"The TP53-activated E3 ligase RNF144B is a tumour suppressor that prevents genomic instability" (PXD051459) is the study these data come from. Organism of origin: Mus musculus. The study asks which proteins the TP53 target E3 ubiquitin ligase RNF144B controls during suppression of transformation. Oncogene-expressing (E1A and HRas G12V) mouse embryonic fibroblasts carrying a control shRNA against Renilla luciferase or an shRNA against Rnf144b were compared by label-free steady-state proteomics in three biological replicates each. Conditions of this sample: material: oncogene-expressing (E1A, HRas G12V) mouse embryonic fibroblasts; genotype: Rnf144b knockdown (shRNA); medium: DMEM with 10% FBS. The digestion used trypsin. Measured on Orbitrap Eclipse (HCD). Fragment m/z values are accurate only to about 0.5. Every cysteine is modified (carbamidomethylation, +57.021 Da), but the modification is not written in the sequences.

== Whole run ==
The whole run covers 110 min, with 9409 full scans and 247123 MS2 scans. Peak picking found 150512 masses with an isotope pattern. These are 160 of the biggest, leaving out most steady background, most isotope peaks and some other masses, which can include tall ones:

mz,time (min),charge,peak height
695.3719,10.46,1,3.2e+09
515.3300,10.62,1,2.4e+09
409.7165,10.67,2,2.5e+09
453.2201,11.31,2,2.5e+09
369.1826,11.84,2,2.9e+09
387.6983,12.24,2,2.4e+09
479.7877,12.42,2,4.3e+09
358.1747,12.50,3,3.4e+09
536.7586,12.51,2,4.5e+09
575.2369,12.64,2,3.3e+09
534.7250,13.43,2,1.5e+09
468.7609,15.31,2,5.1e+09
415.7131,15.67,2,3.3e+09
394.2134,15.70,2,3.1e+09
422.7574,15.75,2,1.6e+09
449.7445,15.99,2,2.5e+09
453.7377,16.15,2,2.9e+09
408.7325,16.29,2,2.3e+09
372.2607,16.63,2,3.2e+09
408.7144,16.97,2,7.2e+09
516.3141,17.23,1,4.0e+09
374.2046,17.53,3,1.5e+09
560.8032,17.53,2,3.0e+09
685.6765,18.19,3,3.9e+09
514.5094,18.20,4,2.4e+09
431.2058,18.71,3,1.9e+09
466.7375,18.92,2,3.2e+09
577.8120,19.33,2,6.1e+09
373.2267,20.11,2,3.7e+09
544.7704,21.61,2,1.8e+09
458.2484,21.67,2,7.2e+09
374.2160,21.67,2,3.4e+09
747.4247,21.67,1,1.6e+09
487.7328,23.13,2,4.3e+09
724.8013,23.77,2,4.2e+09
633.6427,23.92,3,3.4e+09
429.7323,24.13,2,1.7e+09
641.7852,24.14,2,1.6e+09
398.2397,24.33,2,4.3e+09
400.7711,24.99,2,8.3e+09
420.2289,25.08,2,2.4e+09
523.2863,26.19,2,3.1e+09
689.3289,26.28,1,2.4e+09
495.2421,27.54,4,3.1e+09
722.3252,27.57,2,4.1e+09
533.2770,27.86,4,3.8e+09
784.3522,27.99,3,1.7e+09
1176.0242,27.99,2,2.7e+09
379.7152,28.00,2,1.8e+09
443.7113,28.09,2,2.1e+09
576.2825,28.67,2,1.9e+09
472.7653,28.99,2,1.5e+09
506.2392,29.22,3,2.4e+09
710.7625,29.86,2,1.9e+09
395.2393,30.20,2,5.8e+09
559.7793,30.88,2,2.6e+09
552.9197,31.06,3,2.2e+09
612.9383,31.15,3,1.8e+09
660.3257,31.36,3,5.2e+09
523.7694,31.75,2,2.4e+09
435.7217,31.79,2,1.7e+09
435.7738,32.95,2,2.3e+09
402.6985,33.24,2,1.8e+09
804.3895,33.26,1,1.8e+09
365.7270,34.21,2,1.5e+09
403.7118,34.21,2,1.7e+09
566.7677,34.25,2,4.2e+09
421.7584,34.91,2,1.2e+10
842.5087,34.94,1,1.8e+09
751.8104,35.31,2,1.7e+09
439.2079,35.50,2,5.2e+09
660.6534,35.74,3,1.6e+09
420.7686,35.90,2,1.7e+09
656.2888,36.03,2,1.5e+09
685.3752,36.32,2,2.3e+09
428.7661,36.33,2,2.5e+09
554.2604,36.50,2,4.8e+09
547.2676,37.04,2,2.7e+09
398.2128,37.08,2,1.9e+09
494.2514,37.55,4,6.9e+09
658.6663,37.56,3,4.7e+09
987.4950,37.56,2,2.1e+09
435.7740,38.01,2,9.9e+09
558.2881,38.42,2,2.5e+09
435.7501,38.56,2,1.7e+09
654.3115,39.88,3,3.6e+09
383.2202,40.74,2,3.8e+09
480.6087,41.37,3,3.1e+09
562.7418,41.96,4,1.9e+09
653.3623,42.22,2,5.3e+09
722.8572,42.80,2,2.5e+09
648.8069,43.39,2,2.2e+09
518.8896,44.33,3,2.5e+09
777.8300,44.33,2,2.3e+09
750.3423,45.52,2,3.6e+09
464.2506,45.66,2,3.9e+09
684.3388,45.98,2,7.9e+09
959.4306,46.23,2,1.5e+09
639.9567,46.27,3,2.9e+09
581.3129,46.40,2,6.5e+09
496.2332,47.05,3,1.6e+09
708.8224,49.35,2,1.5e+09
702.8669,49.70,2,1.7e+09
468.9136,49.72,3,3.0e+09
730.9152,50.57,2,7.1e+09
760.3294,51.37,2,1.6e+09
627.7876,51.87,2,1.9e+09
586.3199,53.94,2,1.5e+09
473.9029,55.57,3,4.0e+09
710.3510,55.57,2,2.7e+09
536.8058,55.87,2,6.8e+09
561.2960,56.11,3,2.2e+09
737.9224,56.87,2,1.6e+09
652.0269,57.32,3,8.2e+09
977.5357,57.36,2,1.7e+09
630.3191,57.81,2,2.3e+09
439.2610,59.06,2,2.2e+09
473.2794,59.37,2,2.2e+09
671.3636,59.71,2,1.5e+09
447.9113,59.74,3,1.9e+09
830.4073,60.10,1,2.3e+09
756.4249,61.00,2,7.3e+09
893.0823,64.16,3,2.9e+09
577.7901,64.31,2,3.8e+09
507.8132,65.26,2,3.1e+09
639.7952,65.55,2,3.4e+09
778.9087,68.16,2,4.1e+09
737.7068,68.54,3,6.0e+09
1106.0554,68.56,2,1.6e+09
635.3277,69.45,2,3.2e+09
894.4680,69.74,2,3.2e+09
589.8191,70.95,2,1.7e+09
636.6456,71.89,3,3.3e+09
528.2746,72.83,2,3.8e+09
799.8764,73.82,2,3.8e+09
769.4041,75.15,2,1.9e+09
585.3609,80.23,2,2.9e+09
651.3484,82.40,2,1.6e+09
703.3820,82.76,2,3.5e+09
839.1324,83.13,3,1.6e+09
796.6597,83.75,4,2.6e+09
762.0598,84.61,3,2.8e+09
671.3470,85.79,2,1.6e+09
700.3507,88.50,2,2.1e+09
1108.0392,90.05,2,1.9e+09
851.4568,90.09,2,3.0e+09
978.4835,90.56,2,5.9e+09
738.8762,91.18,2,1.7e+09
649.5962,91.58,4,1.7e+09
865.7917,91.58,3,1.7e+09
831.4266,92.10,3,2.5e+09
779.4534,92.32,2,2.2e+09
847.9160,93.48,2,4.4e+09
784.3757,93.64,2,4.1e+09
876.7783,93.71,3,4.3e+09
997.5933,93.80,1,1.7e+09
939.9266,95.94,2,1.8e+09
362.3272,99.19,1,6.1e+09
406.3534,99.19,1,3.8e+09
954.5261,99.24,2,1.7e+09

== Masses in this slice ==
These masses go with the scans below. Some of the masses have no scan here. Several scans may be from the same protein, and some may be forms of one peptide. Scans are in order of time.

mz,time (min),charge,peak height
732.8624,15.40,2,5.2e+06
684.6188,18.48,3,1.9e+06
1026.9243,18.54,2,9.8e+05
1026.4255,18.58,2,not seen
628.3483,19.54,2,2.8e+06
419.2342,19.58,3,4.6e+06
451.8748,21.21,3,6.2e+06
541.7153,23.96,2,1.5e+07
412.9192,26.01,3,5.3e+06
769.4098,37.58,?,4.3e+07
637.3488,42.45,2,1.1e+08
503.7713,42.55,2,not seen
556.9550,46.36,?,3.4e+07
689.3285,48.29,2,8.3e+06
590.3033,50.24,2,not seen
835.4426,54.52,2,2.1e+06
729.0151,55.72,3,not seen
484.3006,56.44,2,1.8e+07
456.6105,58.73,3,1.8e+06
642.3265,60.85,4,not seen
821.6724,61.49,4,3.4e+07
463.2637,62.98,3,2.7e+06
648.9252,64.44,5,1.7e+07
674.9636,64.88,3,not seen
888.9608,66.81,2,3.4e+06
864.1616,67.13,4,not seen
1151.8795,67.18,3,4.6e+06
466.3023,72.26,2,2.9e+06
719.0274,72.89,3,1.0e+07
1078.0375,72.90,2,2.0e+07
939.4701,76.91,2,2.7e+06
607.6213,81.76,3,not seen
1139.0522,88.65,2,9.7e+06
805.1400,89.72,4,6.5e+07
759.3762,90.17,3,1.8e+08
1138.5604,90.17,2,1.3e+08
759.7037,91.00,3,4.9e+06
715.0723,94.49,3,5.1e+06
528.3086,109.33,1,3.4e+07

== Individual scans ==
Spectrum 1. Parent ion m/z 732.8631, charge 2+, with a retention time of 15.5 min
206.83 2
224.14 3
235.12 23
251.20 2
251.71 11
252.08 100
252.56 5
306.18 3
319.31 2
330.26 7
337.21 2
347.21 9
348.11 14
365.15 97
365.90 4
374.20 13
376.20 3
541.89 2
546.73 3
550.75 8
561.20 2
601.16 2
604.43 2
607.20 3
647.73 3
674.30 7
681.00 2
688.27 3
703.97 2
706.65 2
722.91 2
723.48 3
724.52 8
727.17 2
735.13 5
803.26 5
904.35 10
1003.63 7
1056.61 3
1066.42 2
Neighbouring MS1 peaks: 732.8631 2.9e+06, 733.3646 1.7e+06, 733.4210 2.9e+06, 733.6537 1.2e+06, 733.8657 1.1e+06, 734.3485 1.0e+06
Sequences that fit:
- NHIPVTEQGDAQR (prob. 0.99)
Labelled peaks: b2 252.08; b3 365.15; b2-NH3 235.12; b3-NH3 348.11; y3 374.20; y8 904.35; b3-H2O 347.21; y10^2 550.75; y6 674.30; y9 1003.63; y7 803.26; a2 224.14; y11^2 607.20; a3 337.21; b5 561.20

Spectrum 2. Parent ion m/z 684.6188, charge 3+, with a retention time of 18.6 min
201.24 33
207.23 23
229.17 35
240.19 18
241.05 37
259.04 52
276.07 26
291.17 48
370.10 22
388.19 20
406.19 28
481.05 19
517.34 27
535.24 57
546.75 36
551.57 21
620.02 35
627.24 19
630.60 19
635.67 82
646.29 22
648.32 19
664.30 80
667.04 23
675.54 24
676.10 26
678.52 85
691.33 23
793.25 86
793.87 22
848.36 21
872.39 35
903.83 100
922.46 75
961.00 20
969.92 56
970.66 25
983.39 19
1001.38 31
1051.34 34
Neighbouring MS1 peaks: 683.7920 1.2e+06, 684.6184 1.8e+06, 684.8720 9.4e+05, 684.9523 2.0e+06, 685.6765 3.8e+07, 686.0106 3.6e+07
Sequences that fit:
- LDQKEEEEEEEEEDGSK (prob. 0.99)
Labelled peaks: y7 793.25; p-H2O^3 678.52; y6 664.30; y8 922.46; y5 535.24; y16^2 969.92; y3 291.17; b2 229.17; b7 872.39; y9 1051.34; a2 201.24; b8 1001.38; y4 406.19; y9-H2O^2 or y5-H2O 517.34; y6-H2O or y11-H2O^2 646.29; y14^2 848.36; y4-H2O 388.19; y16-H2O^2 961.00; b8-H2O 983.39; b10^2 630.60

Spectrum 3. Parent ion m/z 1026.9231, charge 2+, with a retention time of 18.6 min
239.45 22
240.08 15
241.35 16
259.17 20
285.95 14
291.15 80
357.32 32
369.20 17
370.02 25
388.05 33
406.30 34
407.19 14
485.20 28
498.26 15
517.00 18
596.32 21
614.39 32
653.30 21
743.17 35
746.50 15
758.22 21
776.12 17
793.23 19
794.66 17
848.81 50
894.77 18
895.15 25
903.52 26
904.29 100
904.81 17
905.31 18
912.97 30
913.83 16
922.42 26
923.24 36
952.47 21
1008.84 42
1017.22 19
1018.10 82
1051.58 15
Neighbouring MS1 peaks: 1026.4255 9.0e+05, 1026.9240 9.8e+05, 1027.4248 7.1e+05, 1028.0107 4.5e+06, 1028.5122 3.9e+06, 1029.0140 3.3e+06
Sequences that fit:
- LDQKEEEEEEEEEDGSK at M+1 (prob. 0.99)
Labelled peaks: y3 291.15; y14^2 848.81; b6 743.17; y4 406.30; b3 357.32; b5 614.39; b4 485.20; y8 922.42; b5-H2O 596.32; y7 793.23; y9 1051.58

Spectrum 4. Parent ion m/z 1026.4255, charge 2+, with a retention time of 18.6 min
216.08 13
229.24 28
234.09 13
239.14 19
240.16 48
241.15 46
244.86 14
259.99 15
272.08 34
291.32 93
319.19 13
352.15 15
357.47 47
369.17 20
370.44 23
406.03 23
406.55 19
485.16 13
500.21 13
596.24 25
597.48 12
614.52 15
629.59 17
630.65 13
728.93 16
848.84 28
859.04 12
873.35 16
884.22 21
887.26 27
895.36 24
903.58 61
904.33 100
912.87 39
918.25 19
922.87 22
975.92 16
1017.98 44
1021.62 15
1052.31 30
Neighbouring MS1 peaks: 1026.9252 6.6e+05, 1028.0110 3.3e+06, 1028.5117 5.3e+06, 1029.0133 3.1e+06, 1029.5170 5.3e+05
The same neutral mass as scan 2, in a different charge state and at about the same time. Recurring here: that scan's b2, y3 and y4.
Sequences that fit:
- LDQKEEEEEEEEEDGSK (prob. 0.99)
Labelled peaks: y3 291.32; b3 357.47; b2 229.24; b5-H2O 596.24; y4 406.55; b5 614.52; b4 485.16; y2 234.09

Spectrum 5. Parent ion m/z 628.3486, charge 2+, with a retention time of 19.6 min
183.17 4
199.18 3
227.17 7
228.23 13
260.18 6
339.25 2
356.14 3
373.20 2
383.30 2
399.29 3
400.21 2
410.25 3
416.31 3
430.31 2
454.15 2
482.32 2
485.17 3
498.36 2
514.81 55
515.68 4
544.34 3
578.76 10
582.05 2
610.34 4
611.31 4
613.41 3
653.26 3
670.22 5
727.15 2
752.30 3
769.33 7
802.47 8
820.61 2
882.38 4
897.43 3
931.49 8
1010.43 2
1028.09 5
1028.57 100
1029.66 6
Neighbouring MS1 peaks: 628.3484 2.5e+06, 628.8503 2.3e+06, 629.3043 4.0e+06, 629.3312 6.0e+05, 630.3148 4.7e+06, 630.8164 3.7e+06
Sequences that fit:
- VKPEEENAVLK (prob. 0.99)
Labelled peaks: y9 1028.57; y9^2 514.81; b2 228.23; y10^2 578.76; y7 802.47; y8 931.49; y2 260.18; y9 isotope 1029.66; b8 897.43; y5 544.34; y9-H2O 1010.43; y4 430.31; b4 454.15

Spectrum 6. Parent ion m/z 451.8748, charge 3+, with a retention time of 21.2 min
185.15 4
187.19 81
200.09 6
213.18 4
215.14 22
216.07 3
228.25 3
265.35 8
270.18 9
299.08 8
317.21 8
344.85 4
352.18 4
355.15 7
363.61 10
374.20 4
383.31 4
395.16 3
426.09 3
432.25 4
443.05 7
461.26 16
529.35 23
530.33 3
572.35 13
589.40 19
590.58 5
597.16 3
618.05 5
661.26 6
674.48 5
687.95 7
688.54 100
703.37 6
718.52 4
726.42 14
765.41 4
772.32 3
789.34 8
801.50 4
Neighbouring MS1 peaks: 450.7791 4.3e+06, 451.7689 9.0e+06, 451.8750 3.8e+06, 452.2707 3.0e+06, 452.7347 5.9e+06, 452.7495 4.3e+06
Sequences that fit:
- PCHSDEVPDGIK (prob. 0.99)
Labelled peaks: y5 529.35; b6 726.42; b6^2 363.61; b5^2 or y3-H2O 299.08; y5^2 265.35; y3 317.21; y4 432.25; y5 isotope 530.33; b3 395.16; b5 597.16

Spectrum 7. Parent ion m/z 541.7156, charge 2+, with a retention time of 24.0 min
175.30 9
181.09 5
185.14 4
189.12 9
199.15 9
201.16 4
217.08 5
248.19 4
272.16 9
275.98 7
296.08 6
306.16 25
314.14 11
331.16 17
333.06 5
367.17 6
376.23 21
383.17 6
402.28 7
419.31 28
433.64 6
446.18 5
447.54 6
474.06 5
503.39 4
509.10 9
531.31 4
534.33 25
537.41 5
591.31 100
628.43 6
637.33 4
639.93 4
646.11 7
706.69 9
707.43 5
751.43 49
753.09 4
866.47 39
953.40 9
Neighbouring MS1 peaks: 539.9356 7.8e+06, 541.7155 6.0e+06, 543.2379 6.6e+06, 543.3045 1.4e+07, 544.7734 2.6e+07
Sequences that fit:
- ESDCGDIMR (prob. 0.99)
Labelled peaks: y5 591.31; y6 751.43; y7 866.47; y3 419.31; y4 534.33; y2 306.16; y6^2 376.23; b3-H2O 314.14; y8 953.40; a2 189.12; b2-H2O 199.15; y1 175.30; y3-NH3 402.28; y7^2 433.64; b2 217.08; b5-H2O 531.31

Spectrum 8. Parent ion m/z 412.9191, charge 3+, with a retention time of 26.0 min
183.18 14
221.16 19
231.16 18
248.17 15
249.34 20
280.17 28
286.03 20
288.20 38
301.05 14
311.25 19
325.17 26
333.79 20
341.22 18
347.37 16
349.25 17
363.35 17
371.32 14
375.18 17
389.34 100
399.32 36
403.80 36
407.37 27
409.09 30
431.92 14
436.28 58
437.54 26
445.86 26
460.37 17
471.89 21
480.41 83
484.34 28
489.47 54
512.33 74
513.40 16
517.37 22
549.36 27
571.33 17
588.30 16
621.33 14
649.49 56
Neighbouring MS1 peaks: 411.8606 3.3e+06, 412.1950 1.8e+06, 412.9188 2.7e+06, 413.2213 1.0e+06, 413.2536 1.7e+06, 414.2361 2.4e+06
Sequences that fit:
- REIIHQLSIK (prob. 0.99)
Labelled peaks: b6^2 389.34; b8-H2O^2 480.41; b4 512.33; b5 649.49; b8^2 489.47; b3 399.32; b7^2 445.86; b5^2 325.17; y4 460.37; y6^2 363.35; y3 347.37; b4 isotope 513.40; y5 588.30; a3 371.32

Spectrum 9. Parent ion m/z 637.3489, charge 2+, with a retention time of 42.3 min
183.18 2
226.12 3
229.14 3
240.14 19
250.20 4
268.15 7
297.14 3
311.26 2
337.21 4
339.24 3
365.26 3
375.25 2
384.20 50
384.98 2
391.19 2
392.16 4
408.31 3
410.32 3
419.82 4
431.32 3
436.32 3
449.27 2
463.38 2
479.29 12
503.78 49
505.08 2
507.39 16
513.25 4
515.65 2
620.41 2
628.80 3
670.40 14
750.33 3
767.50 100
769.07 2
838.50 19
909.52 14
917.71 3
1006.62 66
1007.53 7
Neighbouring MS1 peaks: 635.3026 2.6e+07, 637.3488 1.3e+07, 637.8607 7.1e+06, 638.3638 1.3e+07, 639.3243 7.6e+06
Sequences that fit:
- GPLPAAPPTAPER (prob. 0.90)
Labelled peaks: y7 767.50; y10 1006.62; y7^2 or y3-NH3 384.20; y10^2 503.78; y8 838.50; a3 240.14; b6 507.39; y6 670.40; y9 909.52; a6 479.29; y10 isotope 1007.53; b3 268.15; a4 337.21; y8^2 419.82; b3-H2O 250.20; b4 365.26; y7-NH3 750.33; a5 408.31; b5 436.32; y7-H2O^2 375.25

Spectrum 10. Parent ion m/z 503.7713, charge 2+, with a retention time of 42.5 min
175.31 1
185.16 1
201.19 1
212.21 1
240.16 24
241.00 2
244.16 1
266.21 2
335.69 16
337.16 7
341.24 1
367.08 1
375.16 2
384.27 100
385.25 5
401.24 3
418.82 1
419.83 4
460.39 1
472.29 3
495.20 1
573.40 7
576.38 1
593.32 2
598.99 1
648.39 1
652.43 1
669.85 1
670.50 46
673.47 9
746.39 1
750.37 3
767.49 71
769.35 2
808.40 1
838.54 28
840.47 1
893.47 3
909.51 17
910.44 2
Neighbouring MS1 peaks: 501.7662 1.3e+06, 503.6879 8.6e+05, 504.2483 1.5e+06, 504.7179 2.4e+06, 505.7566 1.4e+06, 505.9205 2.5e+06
Against scan 9, this peptide measures about 267.16 Da lighter. The peaks in common include that scan's y6, y7, y8, y8^2 and y9. Shifted by that mass: that scan's b6 to 240.16 (b3 here).
Sequences that fit:
- PAAPPTAPER (prob. 0.99)
Labelled peaks: y7^2 or y3-NH3 384.27; y7 767.49; y6 670.50; y8 838.54; b3 240.16; y9 909.51; y6^2 335.69; b4 337.16; y5 573.40; y8^2 419.83; y3 401.24; y4 472.29; y7-NH3 750.37; y7-H2O^2 375.16; y9 isotope 910.44

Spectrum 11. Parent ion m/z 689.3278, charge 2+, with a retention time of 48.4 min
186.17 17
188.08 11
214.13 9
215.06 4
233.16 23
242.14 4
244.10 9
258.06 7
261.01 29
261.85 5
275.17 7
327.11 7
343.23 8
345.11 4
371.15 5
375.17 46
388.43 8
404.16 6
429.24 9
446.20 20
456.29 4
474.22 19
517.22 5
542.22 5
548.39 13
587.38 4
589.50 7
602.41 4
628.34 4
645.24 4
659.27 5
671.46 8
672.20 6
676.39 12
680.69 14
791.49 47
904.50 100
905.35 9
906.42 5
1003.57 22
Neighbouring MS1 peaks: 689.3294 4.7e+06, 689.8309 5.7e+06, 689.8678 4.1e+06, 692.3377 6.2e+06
Sequences that fit:
- MENVIDQCLQK (prob. 0.99)
Labelled peaks: y7 904.50; y6 791.49; b3 375.17; b2 261.01; a2 233.16; y8 1003.57; a4 446.20; b4 474.22; p-H2O^2 680.69; y4 548.39; y5 676.39; b2-NH3 244.10; y7 isotope 905.35; y3 388.43; y2 275.17; y5-NH3 659.27; b5 587.38; b4-H2O 456.29

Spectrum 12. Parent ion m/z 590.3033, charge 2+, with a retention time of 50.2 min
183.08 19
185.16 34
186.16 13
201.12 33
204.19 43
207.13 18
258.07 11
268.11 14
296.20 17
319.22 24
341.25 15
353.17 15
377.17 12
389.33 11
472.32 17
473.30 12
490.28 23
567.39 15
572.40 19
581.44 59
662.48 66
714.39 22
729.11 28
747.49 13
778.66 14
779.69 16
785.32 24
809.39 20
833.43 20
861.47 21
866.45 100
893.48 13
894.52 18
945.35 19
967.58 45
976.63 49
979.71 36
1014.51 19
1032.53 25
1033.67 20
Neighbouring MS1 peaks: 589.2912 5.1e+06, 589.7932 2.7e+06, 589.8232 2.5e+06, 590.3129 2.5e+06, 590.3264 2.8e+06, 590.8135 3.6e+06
Sequences that fit:
- EAIGFATTVDR (prob. 0.98)
Labelled peaks: y8 866.45; y6 662.48; p-H2O^2 581.44; y9 979.71; b2 201.12; y10-H2O 1032.53; y4 490.28; y7 809.39; y10-H2O isotope 1033.67; b2-H2O 183.08; b3-H2O 296.20; y4-H2O 472.32; b4-H2O 353.17; y3 389.33

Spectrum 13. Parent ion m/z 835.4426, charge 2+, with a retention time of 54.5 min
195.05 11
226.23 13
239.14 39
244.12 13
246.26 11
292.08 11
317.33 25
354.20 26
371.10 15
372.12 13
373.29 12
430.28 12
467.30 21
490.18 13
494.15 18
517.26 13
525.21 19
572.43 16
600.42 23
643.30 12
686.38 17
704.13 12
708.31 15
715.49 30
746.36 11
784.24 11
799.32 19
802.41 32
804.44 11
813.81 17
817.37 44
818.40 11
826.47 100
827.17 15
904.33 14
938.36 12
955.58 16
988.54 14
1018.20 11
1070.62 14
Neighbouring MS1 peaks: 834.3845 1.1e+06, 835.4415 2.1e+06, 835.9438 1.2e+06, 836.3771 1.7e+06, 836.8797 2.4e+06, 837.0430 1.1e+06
Sequences that fit:
- HTDISQSVSN(deam)GLIGIK (prob. 0.98)
Labelled peaks: p-H2O^2 826.47; b2 239.14; y8 802.41; y7 715.49; b3 354.20; y3 317.33; y6 600.42; b4 467.30; b9 955.58; y10 988.54; b10 1070.62; y4 430.28

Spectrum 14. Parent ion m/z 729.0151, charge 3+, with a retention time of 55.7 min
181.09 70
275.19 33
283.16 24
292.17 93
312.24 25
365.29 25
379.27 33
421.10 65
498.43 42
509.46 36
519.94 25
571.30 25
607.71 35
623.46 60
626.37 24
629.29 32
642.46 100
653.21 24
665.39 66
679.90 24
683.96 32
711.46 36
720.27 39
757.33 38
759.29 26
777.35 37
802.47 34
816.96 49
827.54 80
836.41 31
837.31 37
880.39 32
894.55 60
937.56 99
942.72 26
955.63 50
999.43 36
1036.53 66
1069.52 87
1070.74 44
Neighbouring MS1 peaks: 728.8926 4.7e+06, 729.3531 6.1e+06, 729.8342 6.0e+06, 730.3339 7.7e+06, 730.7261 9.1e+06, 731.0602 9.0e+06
Sequences that fit:
- PYHGGSAPLHVELPTCMYR (prob. 0.99)
Labelled peaks: y17^3 642.46; y8 1069.52; y6 827.54; b12^2 623.46; y16^2 894.55; y14^2 837.31; b10^2 509.46; y4 629.29; b9 880.39; a6 571.30; b15^3 519.94; b13^2 679.90; y10^2 653.21

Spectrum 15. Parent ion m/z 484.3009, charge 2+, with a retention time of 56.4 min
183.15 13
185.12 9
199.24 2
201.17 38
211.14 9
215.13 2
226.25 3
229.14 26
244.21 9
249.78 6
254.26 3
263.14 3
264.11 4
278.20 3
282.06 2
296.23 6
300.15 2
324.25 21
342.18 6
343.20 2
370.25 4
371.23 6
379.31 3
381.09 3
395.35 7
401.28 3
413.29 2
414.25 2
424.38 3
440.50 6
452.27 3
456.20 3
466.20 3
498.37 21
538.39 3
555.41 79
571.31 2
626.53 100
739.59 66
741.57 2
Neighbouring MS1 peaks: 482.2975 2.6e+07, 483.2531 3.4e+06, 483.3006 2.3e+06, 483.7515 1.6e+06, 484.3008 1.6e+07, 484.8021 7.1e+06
Sequences that fit:
- EVIAGPLLR (prob. 0.99)
Labelled peaks: y6 626.53; y5 555.41; y7 739.59; a2 201.17; b2 229.14; y4 498.37; b3-H2O 324.25; b2-H2O 211.14; b4-H2O 395.35; b3 342.18; y4^2 249.78; y7^2 370.25; y5^2 278.20; b5-H2O 452.27; y5-NH3 538.39; y3 401.28; b4 413.29

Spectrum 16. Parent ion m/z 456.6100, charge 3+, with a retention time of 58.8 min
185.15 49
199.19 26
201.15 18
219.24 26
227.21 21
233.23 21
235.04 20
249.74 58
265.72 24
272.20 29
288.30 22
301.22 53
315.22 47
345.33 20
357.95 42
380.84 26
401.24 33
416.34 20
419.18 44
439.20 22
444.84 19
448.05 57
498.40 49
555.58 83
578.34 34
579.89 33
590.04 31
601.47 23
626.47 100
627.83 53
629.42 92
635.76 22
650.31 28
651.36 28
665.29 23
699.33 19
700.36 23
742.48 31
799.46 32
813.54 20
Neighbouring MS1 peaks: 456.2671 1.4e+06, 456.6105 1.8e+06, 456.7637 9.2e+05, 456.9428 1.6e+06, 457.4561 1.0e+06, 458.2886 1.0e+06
Relative to scan 15, the neutral mass is about 400.22 Da heavier. The peaks in common include that scan's y4, y4^2, y5 and y6. Moved by the same mass: that scan's b2 to 629.42 (b5 here), b3 to 742.48 (b6 here), b4 to 813.54 (b7 here).
Sequences that fit:
- PFREVIAGPLLR (prob. 0.99)
Labelled peaks: y6 626.47; b5 629.42; y5 555.58; y4^2 249.74; y4 498.40; b5^2 315.22; b3 401.24; b6 742.48; b4^2 265.72; y11^2 635.76; y2 288.30; b2-H2O 227.21; b7 813.54; b3^2 or y3^2 201.15

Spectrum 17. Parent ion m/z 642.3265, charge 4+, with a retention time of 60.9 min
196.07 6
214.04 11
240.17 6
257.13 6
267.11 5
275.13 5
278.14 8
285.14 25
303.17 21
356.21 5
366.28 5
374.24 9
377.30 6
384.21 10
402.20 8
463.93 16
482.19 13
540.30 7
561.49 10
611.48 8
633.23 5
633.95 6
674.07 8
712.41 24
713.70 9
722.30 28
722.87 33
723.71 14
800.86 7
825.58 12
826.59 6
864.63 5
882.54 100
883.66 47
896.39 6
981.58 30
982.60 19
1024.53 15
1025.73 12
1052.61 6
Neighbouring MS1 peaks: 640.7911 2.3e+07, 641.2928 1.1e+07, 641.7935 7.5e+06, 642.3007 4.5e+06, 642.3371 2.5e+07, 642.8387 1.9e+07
Sequences that fit:
- RSYETMAGAGVPFSAN(deam)GRPLASGIR (prob. 0.70)
- anything else (prob. 0.30)
Labelled peaks: y14^2 722.87; b21^3 712.41; y9^2 463.93; b10 or y10-NH3 1024.53; y14^3 482.19; y13^2 674.07; b8 896.39; y18^2 864.63

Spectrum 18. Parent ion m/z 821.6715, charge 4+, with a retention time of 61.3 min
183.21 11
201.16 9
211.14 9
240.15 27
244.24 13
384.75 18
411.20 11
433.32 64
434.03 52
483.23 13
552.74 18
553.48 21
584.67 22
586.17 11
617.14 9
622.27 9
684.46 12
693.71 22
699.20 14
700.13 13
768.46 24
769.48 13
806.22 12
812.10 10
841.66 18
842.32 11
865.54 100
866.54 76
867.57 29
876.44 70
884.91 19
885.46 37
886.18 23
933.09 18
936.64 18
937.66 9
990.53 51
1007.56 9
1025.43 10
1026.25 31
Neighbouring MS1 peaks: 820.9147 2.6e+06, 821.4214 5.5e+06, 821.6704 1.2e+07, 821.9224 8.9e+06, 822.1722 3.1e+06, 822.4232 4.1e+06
Sequences that fit:
- LPEDDEPPARPPAPAGASPLAEPAAPPSTPAAPK at M+1 (prob. 0.40)
- anything else (prob. 0.60)
Labelled peaks: y9 865.54; y9^2 433.32; y8 768.46; b13^2 693.71; b18^2 884.91; y8^2 384.75; b17^2 841.66; y10 936.64; b6 699.20; y5 483.23; y2 244.24; y8 isotope 769.48; b16^2 806.22; a2 183.21; y10 isotope 937.66; b2 211.14; y11 1007.56

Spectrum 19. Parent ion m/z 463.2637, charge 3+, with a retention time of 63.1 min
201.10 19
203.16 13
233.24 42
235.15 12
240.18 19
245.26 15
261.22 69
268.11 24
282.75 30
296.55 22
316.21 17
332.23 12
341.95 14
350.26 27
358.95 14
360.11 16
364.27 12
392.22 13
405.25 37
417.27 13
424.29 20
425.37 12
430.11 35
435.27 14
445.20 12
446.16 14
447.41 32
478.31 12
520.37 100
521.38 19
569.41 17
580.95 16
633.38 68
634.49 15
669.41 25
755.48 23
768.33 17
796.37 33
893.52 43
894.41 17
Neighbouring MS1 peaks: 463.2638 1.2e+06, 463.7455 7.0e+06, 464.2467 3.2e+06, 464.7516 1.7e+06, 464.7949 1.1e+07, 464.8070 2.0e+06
Sequences that fit:
- VKPGLPYLDMVR (prob. 0.99)
Labelled peaks: y4 520.37; y5 633.38; y7 893.52; y3 405.25; y6 796.37; y7^2 447.41; b7 755.48; y4 isotope 521.38; y7 isotope 894.41; y10^2 580.95; y5 isotope 634.49; b8^2 435.27; y3^2 203.16; b4-H2O 364.27; b5-NH3 478.31

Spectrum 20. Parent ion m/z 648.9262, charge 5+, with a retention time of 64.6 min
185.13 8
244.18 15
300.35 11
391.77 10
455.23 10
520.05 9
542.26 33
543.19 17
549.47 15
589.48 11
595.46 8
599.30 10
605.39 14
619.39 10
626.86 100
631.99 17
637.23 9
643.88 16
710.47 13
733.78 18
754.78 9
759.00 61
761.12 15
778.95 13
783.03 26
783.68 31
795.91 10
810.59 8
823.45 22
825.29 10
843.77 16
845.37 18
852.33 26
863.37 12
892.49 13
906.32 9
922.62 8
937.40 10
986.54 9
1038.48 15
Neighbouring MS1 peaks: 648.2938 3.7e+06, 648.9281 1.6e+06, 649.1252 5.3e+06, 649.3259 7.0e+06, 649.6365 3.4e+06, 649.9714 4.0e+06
Sequences that fit:
- AEGIPELQASEKGNPVNSTRVDTGATGSTEPK (prob. 0.60)
- anything else (prob. 0.40)
Labelled peaks: y2 244.18; b7 or y14^2 710.47; b9-NH3 892.49

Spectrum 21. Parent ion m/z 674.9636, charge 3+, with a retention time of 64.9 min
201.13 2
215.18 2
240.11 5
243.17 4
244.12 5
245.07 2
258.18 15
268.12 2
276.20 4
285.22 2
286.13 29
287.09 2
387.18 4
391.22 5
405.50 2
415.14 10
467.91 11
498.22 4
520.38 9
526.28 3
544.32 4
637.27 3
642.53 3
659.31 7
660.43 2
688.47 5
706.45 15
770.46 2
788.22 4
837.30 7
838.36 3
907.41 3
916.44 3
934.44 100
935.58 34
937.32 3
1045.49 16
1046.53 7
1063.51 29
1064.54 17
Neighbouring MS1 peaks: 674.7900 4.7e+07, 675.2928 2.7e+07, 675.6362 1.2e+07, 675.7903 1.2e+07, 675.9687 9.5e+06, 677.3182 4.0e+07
Sequences that fit:
- QAEIEAERCGESEAADEK at M+1 (prob. 0.35)
- anything else (prob. 0.65)
Labelled peaks: b5^2 286.13; y2-H2O 258.18; y9^2 467.91; y3 391.22; y2 276.20; b9^2 544.32; b11^2 637.27; b6 642.53

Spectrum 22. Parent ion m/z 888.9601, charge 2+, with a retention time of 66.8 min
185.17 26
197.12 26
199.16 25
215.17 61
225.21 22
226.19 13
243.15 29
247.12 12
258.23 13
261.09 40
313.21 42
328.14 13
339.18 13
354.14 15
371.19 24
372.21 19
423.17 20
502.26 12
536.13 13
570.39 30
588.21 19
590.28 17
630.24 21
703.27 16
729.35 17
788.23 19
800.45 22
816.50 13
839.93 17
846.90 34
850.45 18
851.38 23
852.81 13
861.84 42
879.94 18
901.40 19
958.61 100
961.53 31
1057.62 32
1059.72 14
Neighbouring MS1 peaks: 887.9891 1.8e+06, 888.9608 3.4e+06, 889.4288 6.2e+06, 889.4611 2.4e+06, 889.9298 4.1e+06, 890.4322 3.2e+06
Sequences that fit:
- ALQYEDVGTAVQNLQK (prob. 0.99)
Labelled peaks: y9 958.61; b3 313.21; y10 1057.62; b2 185.17; y3-NH3 371.19; y7 800.45; y5 630.24; b5-NH3 588.21; y8 901.40; p-H2O^2 879.94; y6 729.35; b6-NH3 703.27; y2-NH3 258.23; y4 502.26

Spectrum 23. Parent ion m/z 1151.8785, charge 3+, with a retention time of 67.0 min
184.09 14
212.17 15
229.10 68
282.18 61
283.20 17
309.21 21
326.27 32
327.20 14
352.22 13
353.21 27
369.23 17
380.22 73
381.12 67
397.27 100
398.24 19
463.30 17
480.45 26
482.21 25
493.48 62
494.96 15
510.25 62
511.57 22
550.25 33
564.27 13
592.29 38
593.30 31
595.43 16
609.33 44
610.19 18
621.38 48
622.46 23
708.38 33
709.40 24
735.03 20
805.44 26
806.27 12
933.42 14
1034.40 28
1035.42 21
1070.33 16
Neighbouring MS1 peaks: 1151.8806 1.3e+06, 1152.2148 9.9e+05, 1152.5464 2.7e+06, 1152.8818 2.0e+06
Sequences that fit:
- NNPAIVVIGNN(deam)GQINYDHQNDGATQALASCQR (prob. 0.20)
- NNPAIVVIGNNGQINYDHQN(deam)DGATQALASCQR (prob. 0.05)
- NNPAIVVIGNNGQIN(deam)YDHQNDGATQALASCQR (prob. 0.05)
- anything else (prob. 0.70)
Too few site-determining ions to place the modification firmly.
Labelled peaks (best match): b4 397.27; b2 229.10; b5 510.25; y5 621.38; b6 609.33; b6-NH3 592.29; y4 550.25; b7 708.38; b3 326.27; y9 1034.40; y7 805.44; y5 isotope 622.46; y9 isotope 1035.42; b3-NH3 309.21; b4 isotope 398.24; b6 isotope 610.19; a4 369.23; y3 463.30; y8 933.42; y7 isotope 806.27

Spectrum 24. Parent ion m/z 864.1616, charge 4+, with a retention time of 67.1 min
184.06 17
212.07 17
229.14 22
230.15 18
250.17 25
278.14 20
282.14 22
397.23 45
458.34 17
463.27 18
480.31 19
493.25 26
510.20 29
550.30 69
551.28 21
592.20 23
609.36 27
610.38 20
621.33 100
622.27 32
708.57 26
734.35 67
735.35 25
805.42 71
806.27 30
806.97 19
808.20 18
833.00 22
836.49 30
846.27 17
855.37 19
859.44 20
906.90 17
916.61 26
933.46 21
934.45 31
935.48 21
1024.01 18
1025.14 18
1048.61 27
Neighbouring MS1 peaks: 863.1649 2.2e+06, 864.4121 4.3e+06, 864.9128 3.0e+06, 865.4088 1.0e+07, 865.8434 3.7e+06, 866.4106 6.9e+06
Sequences that fit:
- NNPAIVVIGNN(deam)GQINYDHQNDGATQALASCQR (prob. 0.55)
- NNPAIVVIGN(deam)NGQINYDHQNDGATQALASCQR (prob. 0.10)
- NNPAIVVIGNNGQINYDHQN(deam)DGATQALASCQR (prob. 0.10)
- NNPAIVVIGNNGQIN(deam)YDHQNDGATQALASCQR (prob. 0.05)
- anything else (prob. 0.20)
Too few site-determining ions to place the modification firmly.
Labelled peaks (best match): y5 621.33; y7 805.42; y4 550.30; y6 734.35; b4 397.23; y5 isotope 622.27; y7 isotope 806.27; b5 510.20; b6 609.36; b5-NH3 493.25; b7 708.57; y6 isotope 735.35; b16-H2O^2 833.00; b2 229.14; y8 933.46; y4 isotope 551.28; y18^2 1025.14; y3 463.27; b2-NH3 212.07

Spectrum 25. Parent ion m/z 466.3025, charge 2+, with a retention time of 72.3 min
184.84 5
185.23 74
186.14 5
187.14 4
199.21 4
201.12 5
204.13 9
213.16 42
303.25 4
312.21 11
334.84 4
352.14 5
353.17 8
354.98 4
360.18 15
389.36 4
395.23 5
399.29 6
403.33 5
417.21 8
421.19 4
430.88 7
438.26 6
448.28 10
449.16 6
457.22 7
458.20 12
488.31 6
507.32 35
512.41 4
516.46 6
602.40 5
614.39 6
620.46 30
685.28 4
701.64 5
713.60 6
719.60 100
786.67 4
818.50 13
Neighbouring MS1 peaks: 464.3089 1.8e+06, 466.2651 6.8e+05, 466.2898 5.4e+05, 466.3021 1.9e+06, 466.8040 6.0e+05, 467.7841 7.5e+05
Sequences that fit:
- LVVLFGVGK (prob. 0.99)
Labelled peaks: y7 719.60; a2 185.23; b2 213.16; y5 507.32; y6 620.46; y4 360.18; y8 818.50; p-NH3^2 458.20; b3 312.21; y2 204.13; y6-H2O 602.40; y3 303.25

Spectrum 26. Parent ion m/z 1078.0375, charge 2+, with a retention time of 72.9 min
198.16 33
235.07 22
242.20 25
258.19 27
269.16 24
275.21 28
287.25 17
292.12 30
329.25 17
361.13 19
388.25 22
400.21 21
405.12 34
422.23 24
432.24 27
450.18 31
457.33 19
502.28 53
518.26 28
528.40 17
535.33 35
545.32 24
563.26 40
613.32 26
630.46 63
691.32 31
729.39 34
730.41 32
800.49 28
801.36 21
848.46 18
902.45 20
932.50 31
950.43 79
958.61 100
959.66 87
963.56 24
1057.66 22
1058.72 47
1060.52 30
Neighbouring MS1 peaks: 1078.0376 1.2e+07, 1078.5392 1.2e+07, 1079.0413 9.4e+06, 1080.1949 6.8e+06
Against scan 22, the neutral mass is about 378.15 Da heavier. Recurring here: that scan's y4, y5, y6, y7, y9 and y10. Moved by the same mass: scan 22's b2 to 563.26 (b6 here), b3 to 691.32 (b7 here).
Sequences that fit:
- YAGSALQYEDVGTAVQNLQK (prob. 0.99)
Labelled peaks: y9 958.61; y5 630.46; y4 502.28; b6 563.26; y6 729.39; b7 691.32; y17^2 932.50; b5 450.18; b3 292.12; y7 800.49; y2 275.21; b5-H2O 432.24; y2-NH3 258.19; y5-NH3 613.32; a5 422.23; b6-H2O 545.32; b2 235.07; y3 388.25; y10 1057.66; b4-H2O 361.13

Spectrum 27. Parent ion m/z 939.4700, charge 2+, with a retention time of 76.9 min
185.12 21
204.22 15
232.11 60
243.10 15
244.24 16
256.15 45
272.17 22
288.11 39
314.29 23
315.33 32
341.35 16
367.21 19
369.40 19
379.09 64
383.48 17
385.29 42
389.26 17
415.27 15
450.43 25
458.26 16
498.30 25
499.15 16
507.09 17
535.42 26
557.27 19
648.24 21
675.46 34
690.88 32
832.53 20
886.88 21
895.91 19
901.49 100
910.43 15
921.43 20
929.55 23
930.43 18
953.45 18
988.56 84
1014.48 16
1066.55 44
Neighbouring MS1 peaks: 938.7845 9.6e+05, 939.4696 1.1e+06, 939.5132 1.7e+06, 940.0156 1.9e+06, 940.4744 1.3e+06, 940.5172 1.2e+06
Sequences that fit:
- ACFVGLIESPEGTQELK (prob. 0.99)
Labelled peaks: y8 901.49; y9 988.56; b3 379.09; b2 232.11; y6 675.46; b5 535.42; b6 648.24; y3 389.26; a2 204.22; y2-NH3 243.10

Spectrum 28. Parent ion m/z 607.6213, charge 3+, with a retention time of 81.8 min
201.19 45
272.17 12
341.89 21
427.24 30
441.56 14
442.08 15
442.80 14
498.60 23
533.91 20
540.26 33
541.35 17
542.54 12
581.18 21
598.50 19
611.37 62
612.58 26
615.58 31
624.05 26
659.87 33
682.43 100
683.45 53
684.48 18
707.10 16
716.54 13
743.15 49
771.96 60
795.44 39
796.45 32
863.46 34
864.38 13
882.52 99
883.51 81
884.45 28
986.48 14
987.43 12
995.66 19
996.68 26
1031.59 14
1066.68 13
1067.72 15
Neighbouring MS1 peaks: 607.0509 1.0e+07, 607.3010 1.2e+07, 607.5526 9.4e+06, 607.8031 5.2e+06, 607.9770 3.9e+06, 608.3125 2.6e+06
Sequences that fit:
- GDAAAGPGAGAGAGAAAEPEPR (prob. 0.90)
Labelled peaks: y21^2 882.52; y3^2 201.19; b7 540.26; b12^2 427.24; y2 272.17

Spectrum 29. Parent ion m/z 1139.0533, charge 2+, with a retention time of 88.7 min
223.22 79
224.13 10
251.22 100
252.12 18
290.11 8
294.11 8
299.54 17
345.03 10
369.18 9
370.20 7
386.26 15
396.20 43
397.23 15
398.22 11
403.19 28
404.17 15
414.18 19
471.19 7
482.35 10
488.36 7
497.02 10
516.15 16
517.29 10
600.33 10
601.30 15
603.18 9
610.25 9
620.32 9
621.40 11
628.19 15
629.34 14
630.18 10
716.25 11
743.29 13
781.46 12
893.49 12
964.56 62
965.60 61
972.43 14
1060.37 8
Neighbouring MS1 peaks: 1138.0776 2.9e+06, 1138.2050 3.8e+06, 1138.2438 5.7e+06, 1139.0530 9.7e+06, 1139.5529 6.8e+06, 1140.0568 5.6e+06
Sequences that fit:
- HLYTLDGGDIIN(deam)ALCFSPNR (prob. 0.40)
- anything else (prob. 0.60)
Labelled peaks: b2 251.22; a2 223.22; y8 964.56; b3-H2O 396.20; b3 414.18; y3 or a3 386.26; b3-H2O isotope 397.23; b5 628.19; b9 972.43; b6 743.29; y7 893.49; a5 600.33; y3-NH3 369.18; b5-H2O 610.25; y5 620.32

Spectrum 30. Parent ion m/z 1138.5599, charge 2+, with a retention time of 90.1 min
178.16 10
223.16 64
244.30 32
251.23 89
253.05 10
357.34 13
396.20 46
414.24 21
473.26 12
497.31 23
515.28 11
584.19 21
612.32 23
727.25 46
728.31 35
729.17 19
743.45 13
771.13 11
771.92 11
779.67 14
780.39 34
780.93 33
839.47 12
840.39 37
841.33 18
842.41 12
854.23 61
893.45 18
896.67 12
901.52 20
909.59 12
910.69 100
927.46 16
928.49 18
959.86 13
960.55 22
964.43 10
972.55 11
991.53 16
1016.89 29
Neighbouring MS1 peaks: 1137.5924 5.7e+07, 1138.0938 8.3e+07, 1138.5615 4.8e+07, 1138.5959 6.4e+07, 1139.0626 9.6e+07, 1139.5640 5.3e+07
Sequences that fit:
- HLYTLDGGDIINALCFSPNR (prob. 0.90)
Labelled peaks: b2 251.23; a2 223.16; b3-H2O 396.20; y6 780.39; b4-H2O 497.31; b3 414.24; y7 893.45; b6 743.45; b8-H2O 839.47; y4 473.26; b9 972.55; b4 515.28; y8 964.43

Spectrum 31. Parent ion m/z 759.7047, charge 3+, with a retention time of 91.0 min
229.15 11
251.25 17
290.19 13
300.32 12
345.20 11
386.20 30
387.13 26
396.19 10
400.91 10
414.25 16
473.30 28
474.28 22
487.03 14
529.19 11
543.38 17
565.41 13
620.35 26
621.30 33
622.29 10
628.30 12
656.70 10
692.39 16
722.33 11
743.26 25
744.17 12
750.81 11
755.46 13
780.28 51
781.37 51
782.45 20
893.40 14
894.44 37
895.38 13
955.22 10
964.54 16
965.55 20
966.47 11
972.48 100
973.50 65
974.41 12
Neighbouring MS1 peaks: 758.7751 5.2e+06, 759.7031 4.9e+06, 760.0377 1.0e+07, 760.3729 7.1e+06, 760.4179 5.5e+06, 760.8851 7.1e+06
Relative to scan 30, the neutral mass is about 0.99 Da heavier. Shared peaks include scan 30's b2, b3, b6 and b9.
Sequences that fit:
- HLYTLDGGDIINALCFSPN(deam)R (prob. 0.85)
- anything else (prob. 0.15)
Labelled peaks: b9 972.48; b9 isotope 973.50; y6 781.37; y7 894.44; y5 621.30; a3 386.20; b6 743.26; y4 474.28; y8 965.55; b10^2 543.38; b2 251.25; b3 414.25; b13^2 692.39; b9^2 487.03; y7 isotope 895.38; y2 290.19; b6 isotope 744.17; b5 628.30; y8 isotope 966.47; y5 isotope 622.29; b7^2 400.91; b3-H2O 396.19

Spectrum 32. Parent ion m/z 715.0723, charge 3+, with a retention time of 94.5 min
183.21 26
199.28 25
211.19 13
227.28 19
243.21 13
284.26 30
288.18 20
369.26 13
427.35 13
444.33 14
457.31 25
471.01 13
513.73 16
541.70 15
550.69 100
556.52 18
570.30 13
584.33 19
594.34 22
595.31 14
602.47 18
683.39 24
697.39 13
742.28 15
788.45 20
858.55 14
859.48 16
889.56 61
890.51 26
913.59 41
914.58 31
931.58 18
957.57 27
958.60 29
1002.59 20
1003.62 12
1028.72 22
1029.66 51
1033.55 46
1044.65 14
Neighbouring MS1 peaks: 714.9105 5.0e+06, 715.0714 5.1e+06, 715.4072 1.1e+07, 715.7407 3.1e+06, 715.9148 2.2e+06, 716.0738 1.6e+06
Sequences that fit:
- LN(deam)GQGLVFTLPLTDQVSVIK (prob. 0.80)
- LNGQ(deam)GLVFTLPLTDQVSVIK (prob. 0.10)
Too few site-determining ions to place the modification firmly.
Labelled peaks (best match): y10^2 550.69; y8 889.56; b9-H2O 913.59; b9-H2O isotope 914.58; y8 isotope 890.51; b7 683.39; y9 1002.59; y7 788.45; b6 584.33; b9 931.58; b10 1044.65; y2-NH3 243.21; b2-H2O 211.19; y9 isotope 1003.62

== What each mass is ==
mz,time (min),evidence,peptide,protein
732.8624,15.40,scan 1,NHIPVTEQGDAQR,Gemin6
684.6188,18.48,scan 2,LDQKEEEEEEEEEDGSK,Adnp
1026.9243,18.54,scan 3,LDQKEEEEEEEEEDGSK at M+1,Adnp
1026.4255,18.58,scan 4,LDQKEEEEEEEEEDGSK,Adnp
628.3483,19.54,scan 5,VKPEEENAVLK,Anapc1
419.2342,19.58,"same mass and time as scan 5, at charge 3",VKPEEENAVLK,Anapc1
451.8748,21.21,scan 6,PCHSDEVPDGIK,Ero1a
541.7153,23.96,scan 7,ESDCGDIMR,Sat2
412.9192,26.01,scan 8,REIIHQLSIK,Ubr2
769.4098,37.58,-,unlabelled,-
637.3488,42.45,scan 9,GPLPAAPPTAPER,Rtn4
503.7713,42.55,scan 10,PAAPPTAPER,Rtn4
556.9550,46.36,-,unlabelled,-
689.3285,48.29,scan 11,MENVIDQCLQK,Anapc4
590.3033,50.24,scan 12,EAIGFATTVDR,Ubr2
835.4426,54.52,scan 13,HTDISQSVSN(deam)GLIGIK,Anapc4
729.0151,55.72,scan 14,PYHGGSAPLHVELPTCMYR,Aimp2
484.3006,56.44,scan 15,EVIAGPLLR,Nxn
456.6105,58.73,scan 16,PFREVIAGPLLR,Nxn
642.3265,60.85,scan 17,RSYETMAGAGVPFSAN(deam)GRPLASGIR (uncertain),"Mta2, if the peptide is right"
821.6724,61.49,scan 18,LPEDDEPPARPPAPAGASPLAEPAAPPSTPAAPK at M+1 (only a guess),"Rtn4, if the peptide is right"
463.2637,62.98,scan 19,VKPGLPYLDMVR,Alad
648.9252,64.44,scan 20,AEGIPELQASEKGNPVNSTRVDTGATGSTEPK (uncertain),"Gprin1, if the peptide is right"
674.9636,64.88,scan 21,QAEIEAERCGESEAADEK at M+1 (only a guess),"Med12, if the peptide is right"
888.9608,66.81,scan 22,ALQYEDVGTAVQNLQK,Vta1
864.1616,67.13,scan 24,NNPAIVVIGNN(deam)GQINYDHQNDGATQALASCQR (site uncertain),Lman1
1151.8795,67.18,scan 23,NNPAIVVIGNN(deam)GQINYDHQNDGATQALASCQR (only a guess),"Lman1, if the peptide is right"
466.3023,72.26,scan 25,LVVLFGVGK,Med12
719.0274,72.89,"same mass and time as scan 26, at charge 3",YAGSALQYEDVGTAVQNLQK,Vta1
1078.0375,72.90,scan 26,YAGSALQYEDVGTAVQNLQK,Vta1
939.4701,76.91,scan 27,ACFVGLIESPEGTQELK,Med24
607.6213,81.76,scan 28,GDAAAGPGAGAGAGAAAEPEPR,Nxn
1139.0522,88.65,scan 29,HLYTLDGGDIIN(deam)ALCFSPNR (only a guess),"Rack1, if the peptide is right"
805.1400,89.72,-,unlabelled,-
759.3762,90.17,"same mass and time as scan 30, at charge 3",HLYTLDGGDIINALCFSPNR,Rack1
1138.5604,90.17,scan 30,HLYTLDGGDIINALCFSPNR,Rack1
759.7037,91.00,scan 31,HLYTLDGGDIINALCFSPN(deam)R,Rack1
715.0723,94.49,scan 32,LN(deam)GQGLVFTLPLTDQVSVIK (site uncertain),Sf3a1
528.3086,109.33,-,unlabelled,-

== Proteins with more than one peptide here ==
- Scans 8 and 12: 2 peptides of E3 ubiquitin-protein ligase UBR2 (Ubr2, Q6WKZ8). These scans cover residues 256-266 and 780-789 of its 1755 residues.
- Scans 9 and 10: 2 peptides of Reticulon-4 (Rtn4, Q99P72). These scans cover residues 90-102 of its 1162 residues. Scan 18 may belong here too.
- Scans 11 and 13: 2 peptides of Anaphase-promoting complex subunit 4 (Anapc4, Q91W96). These scans cover residues 529-539 and 604-619 of its 807 residues.
- Scans 15, 16 and 28: 3 peptides of Nucleoredoxin (Nxn, P97346). These scans cover residues 62-83 and 169-180 of its 435 residues.
- Scans 22 and 26: 2 peptides of Vacuolar protein sorting-associated protein VTA1 homolog (Vta1, Q9CR26). These scans cover residues 280-299 of its 309 residues.